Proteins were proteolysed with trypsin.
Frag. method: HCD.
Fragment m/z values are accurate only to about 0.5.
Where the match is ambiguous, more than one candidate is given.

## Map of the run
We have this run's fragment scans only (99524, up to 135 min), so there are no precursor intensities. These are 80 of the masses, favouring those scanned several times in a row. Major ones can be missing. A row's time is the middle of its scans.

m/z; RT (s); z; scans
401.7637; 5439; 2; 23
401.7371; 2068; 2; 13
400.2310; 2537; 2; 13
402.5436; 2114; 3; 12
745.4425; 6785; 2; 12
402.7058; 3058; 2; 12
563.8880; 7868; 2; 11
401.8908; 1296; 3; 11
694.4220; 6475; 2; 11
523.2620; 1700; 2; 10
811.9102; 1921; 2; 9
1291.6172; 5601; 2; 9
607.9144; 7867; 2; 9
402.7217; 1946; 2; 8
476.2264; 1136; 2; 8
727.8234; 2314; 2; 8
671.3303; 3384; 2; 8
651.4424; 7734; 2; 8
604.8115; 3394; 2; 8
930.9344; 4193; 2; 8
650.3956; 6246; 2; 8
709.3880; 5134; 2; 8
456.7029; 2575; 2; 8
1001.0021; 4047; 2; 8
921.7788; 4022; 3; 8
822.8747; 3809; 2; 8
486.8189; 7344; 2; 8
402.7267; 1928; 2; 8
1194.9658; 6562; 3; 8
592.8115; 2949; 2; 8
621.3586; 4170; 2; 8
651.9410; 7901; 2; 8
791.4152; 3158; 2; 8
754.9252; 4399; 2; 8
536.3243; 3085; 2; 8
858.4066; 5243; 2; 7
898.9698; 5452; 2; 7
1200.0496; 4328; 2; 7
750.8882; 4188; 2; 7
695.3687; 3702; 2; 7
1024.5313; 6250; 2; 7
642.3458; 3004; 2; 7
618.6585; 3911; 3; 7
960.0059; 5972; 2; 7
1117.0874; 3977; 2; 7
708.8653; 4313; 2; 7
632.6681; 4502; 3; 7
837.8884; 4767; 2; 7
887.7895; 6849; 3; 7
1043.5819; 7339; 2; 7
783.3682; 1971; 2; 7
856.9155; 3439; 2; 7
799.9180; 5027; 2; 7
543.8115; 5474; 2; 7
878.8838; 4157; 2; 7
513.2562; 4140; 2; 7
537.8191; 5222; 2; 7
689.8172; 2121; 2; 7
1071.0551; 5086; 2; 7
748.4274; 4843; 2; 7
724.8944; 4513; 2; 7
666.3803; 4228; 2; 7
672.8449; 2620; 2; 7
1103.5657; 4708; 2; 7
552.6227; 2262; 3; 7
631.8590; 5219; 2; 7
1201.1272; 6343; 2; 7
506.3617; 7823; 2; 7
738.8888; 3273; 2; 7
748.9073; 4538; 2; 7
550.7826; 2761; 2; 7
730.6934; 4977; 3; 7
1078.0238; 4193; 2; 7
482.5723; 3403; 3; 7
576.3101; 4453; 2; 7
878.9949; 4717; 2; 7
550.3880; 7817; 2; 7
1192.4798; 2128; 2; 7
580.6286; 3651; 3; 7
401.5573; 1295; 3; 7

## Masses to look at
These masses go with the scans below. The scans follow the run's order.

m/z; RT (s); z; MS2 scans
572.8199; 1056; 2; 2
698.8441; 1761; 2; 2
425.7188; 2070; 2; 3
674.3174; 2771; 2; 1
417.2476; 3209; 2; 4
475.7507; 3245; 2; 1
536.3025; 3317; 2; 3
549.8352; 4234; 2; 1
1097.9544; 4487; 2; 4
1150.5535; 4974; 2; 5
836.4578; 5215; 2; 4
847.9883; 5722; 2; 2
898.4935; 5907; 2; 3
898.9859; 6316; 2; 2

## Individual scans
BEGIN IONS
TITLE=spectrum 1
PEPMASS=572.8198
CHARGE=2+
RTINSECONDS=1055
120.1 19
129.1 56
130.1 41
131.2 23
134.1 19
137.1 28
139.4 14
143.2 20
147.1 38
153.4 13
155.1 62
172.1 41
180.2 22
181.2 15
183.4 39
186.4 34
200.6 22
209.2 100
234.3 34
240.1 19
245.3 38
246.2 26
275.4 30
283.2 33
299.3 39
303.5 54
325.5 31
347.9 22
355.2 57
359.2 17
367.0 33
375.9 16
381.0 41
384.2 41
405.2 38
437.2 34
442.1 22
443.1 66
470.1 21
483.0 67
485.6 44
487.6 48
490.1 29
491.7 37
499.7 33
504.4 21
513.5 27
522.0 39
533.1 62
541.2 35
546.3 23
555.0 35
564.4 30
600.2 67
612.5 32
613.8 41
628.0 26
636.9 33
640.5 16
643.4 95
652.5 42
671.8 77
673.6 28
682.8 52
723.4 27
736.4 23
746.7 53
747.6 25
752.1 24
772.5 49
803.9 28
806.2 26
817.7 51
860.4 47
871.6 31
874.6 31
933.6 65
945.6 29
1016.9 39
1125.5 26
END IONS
Peptide: KAAQEIVNSGK (prob. 0.99)
Interpreted peaks: y1-H2O (129.1); y1 (147.1); a2 (172.1); y4 (405.2); y5 (504.4); b7-NH3 (723.4); y8 (874.6); y9 (945.6)

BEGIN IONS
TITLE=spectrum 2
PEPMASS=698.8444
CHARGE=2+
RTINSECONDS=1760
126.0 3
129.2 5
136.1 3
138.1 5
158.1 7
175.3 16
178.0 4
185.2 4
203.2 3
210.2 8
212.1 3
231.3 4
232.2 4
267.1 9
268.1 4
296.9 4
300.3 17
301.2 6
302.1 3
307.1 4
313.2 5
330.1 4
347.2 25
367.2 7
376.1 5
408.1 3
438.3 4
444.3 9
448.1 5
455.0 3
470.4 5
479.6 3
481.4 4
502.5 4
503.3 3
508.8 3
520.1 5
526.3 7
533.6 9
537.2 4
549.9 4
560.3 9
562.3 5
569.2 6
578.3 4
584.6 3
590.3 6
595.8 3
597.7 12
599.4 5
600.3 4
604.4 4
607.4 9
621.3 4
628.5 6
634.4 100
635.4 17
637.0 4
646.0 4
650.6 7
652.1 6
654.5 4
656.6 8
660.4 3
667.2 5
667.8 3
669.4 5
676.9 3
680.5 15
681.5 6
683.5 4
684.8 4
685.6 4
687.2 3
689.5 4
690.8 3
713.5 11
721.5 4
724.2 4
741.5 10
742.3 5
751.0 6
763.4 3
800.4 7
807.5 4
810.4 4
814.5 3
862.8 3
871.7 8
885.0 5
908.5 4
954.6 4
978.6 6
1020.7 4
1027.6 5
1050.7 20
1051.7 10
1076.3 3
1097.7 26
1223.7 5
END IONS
Peptide: (+42.01)-TRPEASGPPDATR (prob. 0.99)
Interpreted peaks: y1 (175.3); b2 (300.3); y3 (347.2); y4-H2O (444.3); b4 (526.3); b5 (597.7); y6 (656.6); y7 (713.5); b7 (741.5); b7 13C (742.3); y9 (871.7); b10 (1050.7); b10 13C (1051.7); y11 (1097.7)

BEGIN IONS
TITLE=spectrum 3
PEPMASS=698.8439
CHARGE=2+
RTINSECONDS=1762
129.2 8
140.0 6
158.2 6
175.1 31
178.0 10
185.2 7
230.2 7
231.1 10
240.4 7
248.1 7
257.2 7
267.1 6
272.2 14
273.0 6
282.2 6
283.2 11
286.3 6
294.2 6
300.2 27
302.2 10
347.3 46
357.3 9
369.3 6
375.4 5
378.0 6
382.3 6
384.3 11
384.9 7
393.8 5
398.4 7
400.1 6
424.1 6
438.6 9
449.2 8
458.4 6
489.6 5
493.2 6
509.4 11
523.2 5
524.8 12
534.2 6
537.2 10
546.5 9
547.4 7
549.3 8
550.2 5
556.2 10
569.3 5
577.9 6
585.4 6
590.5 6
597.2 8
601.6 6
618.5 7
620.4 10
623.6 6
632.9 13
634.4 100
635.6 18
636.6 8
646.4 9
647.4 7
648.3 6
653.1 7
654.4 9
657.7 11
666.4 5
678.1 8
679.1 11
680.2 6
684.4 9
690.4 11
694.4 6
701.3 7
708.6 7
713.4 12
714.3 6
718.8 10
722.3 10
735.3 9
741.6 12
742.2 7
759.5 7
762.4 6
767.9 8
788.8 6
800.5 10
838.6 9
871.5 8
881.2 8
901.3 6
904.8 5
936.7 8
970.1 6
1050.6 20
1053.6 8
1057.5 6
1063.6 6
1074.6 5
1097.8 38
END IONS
Same precursor as scan 2 and at about the same time. Recurring here: scan 2's b2, b7, b10, y1, y3, y7, y9 and y11.
Peptide: (+42.01)-TRPEASGPPDATR (prob. 0.99)
Interpreted peaks: y1-NH3 (158.2); y1 (175.1); a2 (272.2); b2-H2O (282.2); b2-NH3 (283.2); b2 (300.2); y3 (347.3); y7^2+ (357.3); a3 (369.3); b4-NH3 (509.4); b5 (597.2); b6-H2O (666.4); b6 (684.4); y7 (713.4); y7 13C (714.3); b7 (741.6); y8 (800.5); b8 (838.6); y9 (871.5); b10 (1050.6); y11 (1097.8)

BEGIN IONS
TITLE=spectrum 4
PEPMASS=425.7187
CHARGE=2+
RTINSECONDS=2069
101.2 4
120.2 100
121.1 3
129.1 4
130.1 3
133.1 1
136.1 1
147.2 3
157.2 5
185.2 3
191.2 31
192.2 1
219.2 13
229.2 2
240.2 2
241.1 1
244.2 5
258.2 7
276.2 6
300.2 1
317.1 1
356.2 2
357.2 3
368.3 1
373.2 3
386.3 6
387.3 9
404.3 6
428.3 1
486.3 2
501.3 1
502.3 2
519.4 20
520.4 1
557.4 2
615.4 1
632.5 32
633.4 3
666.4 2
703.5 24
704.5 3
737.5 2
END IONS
Peptide: FAIDQEK (prob. 0.95)
Interpreted peaks: y1-H2O (129.1); y1 (147.2); a2 (191.2); b2 (219.2); y2-H2O (258.2); y2 (276.2); y3-H2O (386.3); y3-NH3 (387.3); y3 (404.3); y4-NH3 (502.3); y4 (519.4); y4 13C (520.4); y5 (632.5); y5 13C (633.4); y6 (703.5); b6 (704.5)

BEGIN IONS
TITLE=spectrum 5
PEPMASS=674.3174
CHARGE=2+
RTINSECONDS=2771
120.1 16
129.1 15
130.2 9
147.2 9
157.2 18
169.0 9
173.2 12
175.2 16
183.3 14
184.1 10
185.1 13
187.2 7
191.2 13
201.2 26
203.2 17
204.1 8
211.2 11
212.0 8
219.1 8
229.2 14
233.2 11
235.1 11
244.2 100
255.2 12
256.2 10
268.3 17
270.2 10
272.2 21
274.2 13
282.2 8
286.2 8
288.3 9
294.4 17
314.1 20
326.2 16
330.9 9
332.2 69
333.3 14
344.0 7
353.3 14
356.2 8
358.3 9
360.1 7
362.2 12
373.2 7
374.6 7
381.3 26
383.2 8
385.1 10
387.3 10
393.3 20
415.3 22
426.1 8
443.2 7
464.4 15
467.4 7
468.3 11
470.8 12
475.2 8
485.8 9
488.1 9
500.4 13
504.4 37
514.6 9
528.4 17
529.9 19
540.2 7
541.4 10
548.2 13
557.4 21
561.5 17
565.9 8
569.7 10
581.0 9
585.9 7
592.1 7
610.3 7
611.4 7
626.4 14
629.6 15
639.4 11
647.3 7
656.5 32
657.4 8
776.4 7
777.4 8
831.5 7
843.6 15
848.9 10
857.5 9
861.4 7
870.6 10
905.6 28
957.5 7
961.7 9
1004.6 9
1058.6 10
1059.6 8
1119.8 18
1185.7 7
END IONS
Peptide: EVDVEEVGESAGK (prob. 0.90)
Interpreted peaks: y1-H2O (129.1); y1 (147.2); y2-NH3 (187.2); a2 (201.2); b2-H2O (211.2); b2 (229.2); b3-H2O (326.2); y4 (362.2); b4 (443.2); y6 (548.2); y7 (647.3); y8 (776.4); b8 (857.5); y9 (905.6); y10 (1004.6)

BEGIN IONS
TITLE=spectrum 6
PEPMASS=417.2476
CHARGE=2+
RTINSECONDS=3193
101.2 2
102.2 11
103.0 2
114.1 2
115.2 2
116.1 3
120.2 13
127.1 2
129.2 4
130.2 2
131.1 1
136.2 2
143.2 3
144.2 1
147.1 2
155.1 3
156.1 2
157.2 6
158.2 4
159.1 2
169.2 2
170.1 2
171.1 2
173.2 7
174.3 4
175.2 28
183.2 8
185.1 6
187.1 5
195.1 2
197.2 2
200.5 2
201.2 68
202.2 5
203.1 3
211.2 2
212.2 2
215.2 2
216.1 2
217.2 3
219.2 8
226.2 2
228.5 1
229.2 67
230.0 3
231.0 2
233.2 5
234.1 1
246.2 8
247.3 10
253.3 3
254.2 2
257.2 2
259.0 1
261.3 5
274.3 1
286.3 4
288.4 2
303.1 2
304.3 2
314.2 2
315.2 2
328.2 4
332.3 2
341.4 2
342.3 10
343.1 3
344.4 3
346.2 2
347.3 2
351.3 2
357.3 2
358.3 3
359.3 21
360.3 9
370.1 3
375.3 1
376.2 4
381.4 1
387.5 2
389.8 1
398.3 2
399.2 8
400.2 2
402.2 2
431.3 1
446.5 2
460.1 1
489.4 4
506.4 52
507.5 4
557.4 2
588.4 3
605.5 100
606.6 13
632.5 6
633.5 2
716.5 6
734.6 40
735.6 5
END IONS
Peptide: VEVFLAR (prob. 0.98)
Interpreted peaks: imm(F) (120.2); y1-H2O (157.2); y1 (175.2); a2 (201.2); b2-H2O (211.2); b2 (229.2); y2 (246.2); b3 (328.2); y3-NH3 (342.3); y3 (359.3); y4-NH3 (489.4); y4 (506.4); y4 13C (507.5); y5 (605.5); y5 13C (606.6); y6-H2O (716.5); y6 (734.6); y6 13C (735.6)

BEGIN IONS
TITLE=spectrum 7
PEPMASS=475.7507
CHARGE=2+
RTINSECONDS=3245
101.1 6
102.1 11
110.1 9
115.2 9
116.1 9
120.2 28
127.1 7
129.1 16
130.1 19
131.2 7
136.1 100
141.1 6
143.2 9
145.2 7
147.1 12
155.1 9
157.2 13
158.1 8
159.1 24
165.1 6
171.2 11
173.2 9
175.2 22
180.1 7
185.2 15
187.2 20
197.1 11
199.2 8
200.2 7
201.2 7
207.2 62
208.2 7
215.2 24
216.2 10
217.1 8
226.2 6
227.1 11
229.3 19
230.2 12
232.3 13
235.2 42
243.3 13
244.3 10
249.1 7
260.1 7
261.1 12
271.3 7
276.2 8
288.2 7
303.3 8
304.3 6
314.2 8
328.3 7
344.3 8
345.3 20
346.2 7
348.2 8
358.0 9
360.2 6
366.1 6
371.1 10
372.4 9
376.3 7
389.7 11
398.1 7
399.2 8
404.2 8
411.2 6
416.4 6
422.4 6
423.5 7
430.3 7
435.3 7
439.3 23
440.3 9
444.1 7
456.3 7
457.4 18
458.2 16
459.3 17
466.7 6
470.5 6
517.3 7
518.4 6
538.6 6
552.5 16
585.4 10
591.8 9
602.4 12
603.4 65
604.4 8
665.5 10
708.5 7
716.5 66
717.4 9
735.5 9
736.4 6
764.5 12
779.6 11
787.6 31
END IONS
Peptide: YAIEELGR (prob. 0.99)
Interpreted peaks: y1-H2O (157.2); y1 (175.2); a2 (207.2); y2-NH3 (215.2); y2 (232.3); b2 (235.2); y3-NH3 (328.3); y3 (345.3); b3 (348.2); y4-H2O (456.3); y4-NH3 (457.4); b4-H2O (459.3); y5-H2O (585.4); y5 (603.4); y5 13C (604.4); y6 (716.5); y6 13C (717.4); y7 (787.6)

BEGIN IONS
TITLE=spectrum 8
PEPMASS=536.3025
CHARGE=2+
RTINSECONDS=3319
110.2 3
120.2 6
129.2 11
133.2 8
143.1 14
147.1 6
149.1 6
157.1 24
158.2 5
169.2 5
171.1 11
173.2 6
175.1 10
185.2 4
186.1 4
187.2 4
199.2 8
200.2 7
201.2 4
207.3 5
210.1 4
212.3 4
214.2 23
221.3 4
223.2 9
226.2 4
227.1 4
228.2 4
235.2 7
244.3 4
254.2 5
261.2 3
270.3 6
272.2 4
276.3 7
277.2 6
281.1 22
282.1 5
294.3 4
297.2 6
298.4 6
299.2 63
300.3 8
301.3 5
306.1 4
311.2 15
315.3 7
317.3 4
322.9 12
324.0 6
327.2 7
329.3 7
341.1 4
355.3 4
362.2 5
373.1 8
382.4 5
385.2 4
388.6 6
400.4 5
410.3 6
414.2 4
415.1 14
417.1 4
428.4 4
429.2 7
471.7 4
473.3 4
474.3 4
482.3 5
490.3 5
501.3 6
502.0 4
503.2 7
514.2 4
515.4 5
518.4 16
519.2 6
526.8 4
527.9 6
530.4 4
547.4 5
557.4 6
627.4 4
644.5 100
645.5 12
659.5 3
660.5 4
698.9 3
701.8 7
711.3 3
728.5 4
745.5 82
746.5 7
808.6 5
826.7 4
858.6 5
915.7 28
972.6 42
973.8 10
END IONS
Peptide: VGGITPQIMR (prob. 0.99)
Interpreted peaks: a2 (129.2); b2 (157.1); y1 (175.1); a3 (186.1); b3 (214.2); a4 (299.2); y5^2+ (322.9); b4 (327.2); b5 (428.4); y4-NH3 (530.4); y4 (547.4); y5 (644.5); y5 13C (645.5); y6 (745.5); y6 13C (746.5); y7 (858.6); y8 (915.7); y9 (972.6); y9 13C (973.8)

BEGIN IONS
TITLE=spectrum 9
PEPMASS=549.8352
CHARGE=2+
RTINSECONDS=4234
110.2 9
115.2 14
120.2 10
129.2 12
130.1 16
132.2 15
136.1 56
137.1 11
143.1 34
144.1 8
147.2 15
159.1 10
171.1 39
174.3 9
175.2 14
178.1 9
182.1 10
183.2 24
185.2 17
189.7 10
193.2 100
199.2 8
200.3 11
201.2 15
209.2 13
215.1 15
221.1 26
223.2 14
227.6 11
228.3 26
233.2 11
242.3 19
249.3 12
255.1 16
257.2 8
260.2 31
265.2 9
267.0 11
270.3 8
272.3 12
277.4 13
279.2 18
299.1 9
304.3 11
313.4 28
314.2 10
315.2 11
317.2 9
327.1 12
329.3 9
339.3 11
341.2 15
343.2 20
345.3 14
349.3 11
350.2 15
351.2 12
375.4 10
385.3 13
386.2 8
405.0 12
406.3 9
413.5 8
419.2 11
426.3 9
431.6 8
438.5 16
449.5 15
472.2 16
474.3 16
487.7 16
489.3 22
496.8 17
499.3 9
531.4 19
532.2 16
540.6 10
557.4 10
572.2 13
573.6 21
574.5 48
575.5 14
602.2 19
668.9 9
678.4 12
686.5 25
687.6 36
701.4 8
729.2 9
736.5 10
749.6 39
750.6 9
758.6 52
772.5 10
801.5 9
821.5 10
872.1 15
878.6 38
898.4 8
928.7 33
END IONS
Peptide: AVGLALSAAGLR (prob. 0.99)
Interpreted peaks: a2 (143.1); b2 (171.1); y1 (175.2); a3 (200.3); b3 (228.3); a4 (313.4); y3 (345.3); y6 (574.5); y6 13C (575.5); y7 (687.6); y8 (758.6); y10 (928.7)

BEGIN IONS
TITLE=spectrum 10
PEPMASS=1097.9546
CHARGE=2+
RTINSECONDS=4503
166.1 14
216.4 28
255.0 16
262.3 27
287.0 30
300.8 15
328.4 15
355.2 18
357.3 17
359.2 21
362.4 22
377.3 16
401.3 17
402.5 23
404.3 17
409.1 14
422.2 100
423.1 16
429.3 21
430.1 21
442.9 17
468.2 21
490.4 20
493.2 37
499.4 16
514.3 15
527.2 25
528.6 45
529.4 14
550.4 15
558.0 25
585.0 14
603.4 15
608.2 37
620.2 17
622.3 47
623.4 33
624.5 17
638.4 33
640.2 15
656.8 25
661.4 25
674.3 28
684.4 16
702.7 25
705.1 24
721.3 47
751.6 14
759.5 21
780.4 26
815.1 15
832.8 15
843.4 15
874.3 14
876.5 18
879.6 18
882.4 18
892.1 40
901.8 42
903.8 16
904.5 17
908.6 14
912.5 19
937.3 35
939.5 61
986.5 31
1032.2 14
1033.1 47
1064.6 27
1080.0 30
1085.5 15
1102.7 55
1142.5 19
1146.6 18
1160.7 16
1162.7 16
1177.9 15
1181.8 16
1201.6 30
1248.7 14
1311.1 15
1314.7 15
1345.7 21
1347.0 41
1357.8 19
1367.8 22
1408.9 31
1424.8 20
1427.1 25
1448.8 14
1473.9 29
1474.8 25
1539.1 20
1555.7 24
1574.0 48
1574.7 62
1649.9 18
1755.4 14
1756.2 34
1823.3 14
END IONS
Peptide: (-17.03)-QYM(+15.99)AEVESGVYPGEEHSFH (prob. 0.99)
Interpreted peaks: b3-H2O (404.3); b3 (422.2); b3 13C (423.1); b4 (493.2); y4 (527.2); b5 (622.3); b6 (721.3); b8 (937.3); y8 (939.5); y9 (1102.7); y10 (1201.6); y12 (1345.7); y14-H2O (1555.7); y14 (1574.0)

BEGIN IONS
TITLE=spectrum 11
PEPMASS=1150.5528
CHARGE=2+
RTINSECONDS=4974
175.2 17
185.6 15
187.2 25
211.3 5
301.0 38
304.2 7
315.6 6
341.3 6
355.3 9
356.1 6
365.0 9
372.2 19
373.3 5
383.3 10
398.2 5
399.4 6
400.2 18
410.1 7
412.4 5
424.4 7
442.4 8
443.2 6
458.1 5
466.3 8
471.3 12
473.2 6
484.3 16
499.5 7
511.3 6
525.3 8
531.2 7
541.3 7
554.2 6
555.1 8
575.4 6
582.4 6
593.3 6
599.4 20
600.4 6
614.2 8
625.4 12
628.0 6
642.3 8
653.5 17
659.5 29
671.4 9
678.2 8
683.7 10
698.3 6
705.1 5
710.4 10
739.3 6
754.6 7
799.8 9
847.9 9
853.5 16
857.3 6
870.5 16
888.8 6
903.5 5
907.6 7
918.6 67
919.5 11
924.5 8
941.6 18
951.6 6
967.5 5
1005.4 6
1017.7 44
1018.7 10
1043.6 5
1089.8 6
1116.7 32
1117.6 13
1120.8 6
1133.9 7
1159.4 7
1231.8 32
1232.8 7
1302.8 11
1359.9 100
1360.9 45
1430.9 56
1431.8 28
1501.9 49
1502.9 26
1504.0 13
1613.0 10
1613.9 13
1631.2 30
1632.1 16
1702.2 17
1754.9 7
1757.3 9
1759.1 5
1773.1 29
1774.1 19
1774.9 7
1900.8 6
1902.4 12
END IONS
Peptide: GENVQAAEAAGADVVGSDELIER (prob. 0.99)
Interpreted peaks: y1 (175.2); b2 (187.2); b3 (301.0); y2 (304.2); a4 (372.2); b4-NH3 (383.3); y3-H2O (399.4); b4 (400.2); b5-NH3 (511.3); b6-NH3 (582.4); b6 (599.4); b6 13C (600.4); b7-NH3 (653.5); y5 (659.5); b8 (799.8); b9-NH3 (853.5); b9 (870.5); y8 (918.6); y8 13C (919.5); b10-NH3 (924.5); b10 (941.6); y9 (1017.7); y9 13C (1018.7); y10 (1116.7); y10 13C (1117.6); y11 (1231.8); y11 13C (1232.8); y12 (1302.8); y13 (1359.9); y13 13C (1360.9); y14 (1430.9); y14 13C (1431.8); y15 (1501.9); y15 13C (1502.9); y16-H2O (1613.0); y16-NH3 or a18 (1613.9); y16 (1631.2); y16 13C (1632.1); y17 (1702.2); y18 (1773.1); y18 13C (1774.1)

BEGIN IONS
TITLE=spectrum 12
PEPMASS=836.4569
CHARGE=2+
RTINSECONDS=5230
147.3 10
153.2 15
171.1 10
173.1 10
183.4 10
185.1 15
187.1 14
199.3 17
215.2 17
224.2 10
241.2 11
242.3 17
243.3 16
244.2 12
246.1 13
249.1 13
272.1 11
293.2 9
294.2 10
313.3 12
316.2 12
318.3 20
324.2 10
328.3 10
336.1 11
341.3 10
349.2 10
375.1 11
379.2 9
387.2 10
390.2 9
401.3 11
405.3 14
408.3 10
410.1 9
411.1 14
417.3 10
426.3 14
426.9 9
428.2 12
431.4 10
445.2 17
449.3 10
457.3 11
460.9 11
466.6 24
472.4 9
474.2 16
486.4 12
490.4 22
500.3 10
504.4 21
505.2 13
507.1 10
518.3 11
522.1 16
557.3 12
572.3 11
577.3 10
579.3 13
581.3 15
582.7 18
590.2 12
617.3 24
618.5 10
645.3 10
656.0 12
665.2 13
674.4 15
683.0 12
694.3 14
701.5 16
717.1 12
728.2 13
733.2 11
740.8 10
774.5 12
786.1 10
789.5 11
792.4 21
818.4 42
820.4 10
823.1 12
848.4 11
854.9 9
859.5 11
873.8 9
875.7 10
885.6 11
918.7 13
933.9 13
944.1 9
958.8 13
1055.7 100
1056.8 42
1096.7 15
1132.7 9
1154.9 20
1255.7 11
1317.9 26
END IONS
Peptide: LPGSYVPVSANLLEGR (prob. 0.90)
Interpreted peaks: a2 (183.4); y2-NH3 (215.2); a5 (490.4); b5-H2O (500.3); b5 (518.3); b6 (617.3); b6 13C (618.5); y6 (701.5); y8 (859.5); y9 (958.8); y10 (1055.7); y10 13C (1056.8); y11 (1154.9); y12 (1317.9)

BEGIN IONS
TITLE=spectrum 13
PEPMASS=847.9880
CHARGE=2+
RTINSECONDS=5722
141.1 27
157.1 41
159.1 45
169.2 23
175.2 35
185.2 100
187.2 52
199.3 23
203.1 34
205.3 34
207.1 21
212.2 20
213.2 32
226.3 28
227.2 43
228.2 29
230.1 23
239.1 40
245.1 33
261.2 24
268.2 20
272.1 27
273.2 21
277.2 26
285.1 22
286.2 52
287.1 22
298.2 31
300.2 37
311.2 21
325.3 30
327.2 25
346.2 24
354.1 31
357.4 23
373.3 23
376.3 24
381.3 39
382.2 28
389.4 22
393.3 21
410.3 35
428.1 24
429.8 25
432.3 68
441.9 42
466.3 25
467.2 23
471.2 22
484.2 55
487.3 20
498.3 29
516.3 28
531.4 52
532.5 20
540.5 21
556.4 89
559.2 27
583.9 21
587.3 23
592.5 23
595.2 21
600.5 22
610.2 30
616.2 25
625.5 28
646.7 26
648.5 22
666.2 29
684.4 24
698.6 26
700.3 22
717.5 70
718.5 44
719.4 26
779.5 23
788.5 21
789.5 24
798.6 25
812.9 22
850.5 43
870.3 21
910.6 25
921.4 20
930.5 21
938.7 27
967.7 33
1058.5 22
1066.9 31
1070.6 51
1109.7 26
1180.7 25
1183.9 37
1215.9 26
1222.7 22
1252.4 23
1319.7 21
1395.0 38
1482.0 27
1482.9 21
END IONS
Peptide: GVELLLSQGELPVNVK (prob. 0.90)
Interpreted peaks: b2 (157.1); b3-H2O (268.2); b3 (286.2); b4-H2O (381.3); y5 (556.4); y11^2+ (592.5); b6 (625.5); a7 (684.4); y7 (798.6); y10 (1070.6); y11 (1183.9)

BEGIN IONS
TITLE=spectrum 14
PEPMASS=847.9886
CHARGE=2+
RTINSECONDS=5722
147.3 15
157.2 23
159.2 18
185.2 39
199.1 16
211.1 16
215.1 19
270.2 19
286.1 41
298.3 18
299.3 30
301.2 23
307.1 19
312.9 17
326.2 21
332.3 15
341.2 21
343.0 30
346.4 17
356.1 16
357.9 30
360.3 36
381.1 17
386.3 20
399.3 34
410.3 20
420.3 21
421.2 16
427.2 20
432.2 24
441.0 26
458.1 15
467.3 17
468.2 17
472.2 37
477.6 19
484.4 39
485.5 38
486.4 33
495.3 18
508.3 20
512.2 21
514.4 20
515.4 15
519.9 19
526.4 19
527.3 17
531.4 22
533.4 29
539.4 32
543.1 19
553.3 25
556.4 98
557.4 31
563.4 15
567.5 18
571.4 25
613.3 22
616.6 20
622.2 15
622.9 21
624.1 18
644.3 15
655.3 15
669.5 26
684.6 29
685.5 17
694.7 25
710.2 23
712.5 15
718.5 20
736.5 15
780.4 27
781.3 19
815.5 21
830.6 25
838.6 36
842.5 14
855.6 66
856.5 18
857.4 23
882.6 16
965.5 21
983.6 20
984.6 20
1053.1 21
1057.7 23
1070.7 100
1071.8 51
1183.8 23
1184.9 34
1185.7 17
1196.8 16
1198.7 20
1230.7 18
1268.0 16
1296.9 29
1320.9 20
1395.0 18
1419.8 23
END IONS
Same precursor as scan 13 and at about the same time. Shared peaks include that scan's b2, b3, y5, y10 and y11.
Peptide: GVELLLSQGELPVNVK (prob. 0.99)
Interpreted peaks: y1 (147.3); b2 (157.2); b3 (286.1); y3 (360.3); b4 (399.3); y5 (556.4); y5 13C (557.4); y6 (669.5); a7 (684.6); b7 (712.5); y8 (855.6); y8 13C (856.5); y9 (983.6); y10 (1070.7); y10 13C (1071.8); y11 (1183.8); y12 (1296.9)

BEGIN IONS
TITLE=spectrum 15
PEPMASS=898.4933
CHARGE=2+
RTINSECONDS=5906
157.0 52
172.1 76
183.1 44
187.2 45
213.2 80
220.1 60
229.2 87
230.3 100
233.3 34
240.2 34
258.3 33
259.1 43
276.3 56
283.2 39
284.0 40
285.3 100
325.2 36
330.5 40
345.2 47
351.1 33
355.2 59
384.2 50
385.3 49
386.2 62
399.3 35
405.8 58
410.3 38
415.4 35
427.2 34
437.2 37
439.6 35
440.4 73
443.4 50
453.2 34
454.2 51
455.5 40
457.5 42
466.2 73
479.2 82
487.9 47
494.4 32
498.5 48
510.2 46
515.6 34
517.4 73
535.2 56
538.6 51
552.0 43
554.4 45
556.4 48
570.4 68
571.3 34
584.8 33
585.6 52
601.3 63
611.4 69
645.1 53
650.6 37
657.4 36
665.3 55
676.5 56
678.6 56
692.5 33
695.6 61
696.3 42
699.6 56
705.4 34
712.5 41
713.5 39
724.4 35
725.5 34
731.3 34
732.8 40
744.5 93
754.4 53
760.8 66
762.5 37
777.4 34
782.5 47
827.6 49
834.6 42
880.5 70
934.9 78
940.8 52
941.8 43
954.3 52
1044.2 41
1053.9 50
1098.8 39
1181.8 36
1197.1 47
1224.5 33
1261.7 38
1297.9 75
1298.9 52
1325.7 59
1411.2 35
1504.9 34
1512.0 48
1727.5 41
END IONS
Peptide: NGLTIDEIIQNPVIEK (prob. 0.90)
Interpreted peaks: b2 (172.1); y2 (276.3); b3 (285.3); b4 (386.2); y5 (585.6); y6 (699.6); y7 (827.6); y8 (940.8); y9 (1053.9); y11 (1297.9); y11 13C (1298.9); y13 (1512.0)

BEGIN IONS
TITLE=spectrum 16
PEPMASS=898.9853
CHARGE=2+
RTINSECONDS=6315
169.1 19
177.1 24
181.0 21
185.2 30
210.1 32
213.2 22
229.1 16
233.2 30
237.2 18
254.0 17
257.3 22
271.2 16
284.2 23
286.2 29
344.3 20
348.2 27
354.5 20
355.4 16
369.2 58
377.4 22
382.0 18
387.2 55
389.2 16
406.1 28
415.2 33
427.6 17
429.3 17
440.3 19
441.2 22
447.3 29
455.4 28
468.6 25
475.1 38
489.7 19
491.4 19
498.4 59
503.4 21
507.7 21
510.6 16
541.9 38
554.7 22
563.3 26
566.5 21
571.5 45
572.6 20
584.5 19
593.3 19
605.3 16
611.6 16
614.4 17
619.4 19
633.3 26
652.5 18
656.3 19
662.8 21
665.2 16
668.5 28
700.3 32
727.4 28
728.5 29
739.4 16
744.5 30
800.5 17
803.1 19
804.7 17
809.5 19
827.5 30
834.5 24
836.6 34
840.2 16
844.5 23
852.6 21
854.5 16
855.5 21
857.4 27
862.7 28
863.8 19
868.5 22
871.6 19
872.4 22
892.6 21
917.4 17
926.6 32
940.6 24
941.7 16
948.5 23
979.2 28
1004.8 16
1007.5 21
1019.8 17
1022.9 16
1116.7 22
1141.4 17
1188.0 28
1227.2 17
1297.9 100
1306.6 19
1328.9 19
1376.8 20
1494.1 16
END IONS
Relative to scan 15, this peptide measures about 0.98 Da heavier. The peaks in common include scan 15's y7, y8 and y11.
Peptide: N(+0.98)GLTIDEIIQNPVIEK (prob. 0.50) / other (prob. 0.50)
Interpreted peaks: b3 (286.2); b4-H2O (369.2); b4 (387.2); y3 (389.2); b7-NH3 (727.4); b7 (744.5); y7-H2O (809.5); y7 (827.5); b8 (857.4); y8 (940.6); y8 13C (941.7); y11 (1297.9)

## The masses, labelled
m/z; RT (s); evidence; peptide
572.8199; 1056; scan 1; KAAQEIVNSGK
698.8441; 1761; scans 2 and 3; (+42.01)-TRPEASGPPDATR
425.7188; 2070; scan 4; FAIDQEK
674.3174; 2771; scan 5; EVDVEEVGESAGK
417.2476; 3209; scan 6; VEVFLAR
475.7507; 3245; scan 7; YAIEELGR
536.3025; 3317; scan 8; VGGITPQIMR
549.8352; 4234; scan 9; AVGLALSAAGLR
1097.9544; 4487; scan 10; (-17.03)-QYM(+15.99)AEVESGVYPGEEHSFH
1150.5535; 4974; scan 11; GENVQAAEAAGADVVGSDELIER
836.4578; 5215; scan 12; LPGSYVPVSANLLEGR
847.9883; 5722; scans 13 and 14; GVELLLSQGELPVNVK
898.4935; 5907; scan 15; NGLTIDEIIQNPVIEK
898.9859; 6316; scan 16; N(+0.98)GLTIDEIIQNPVIEK (uncertain)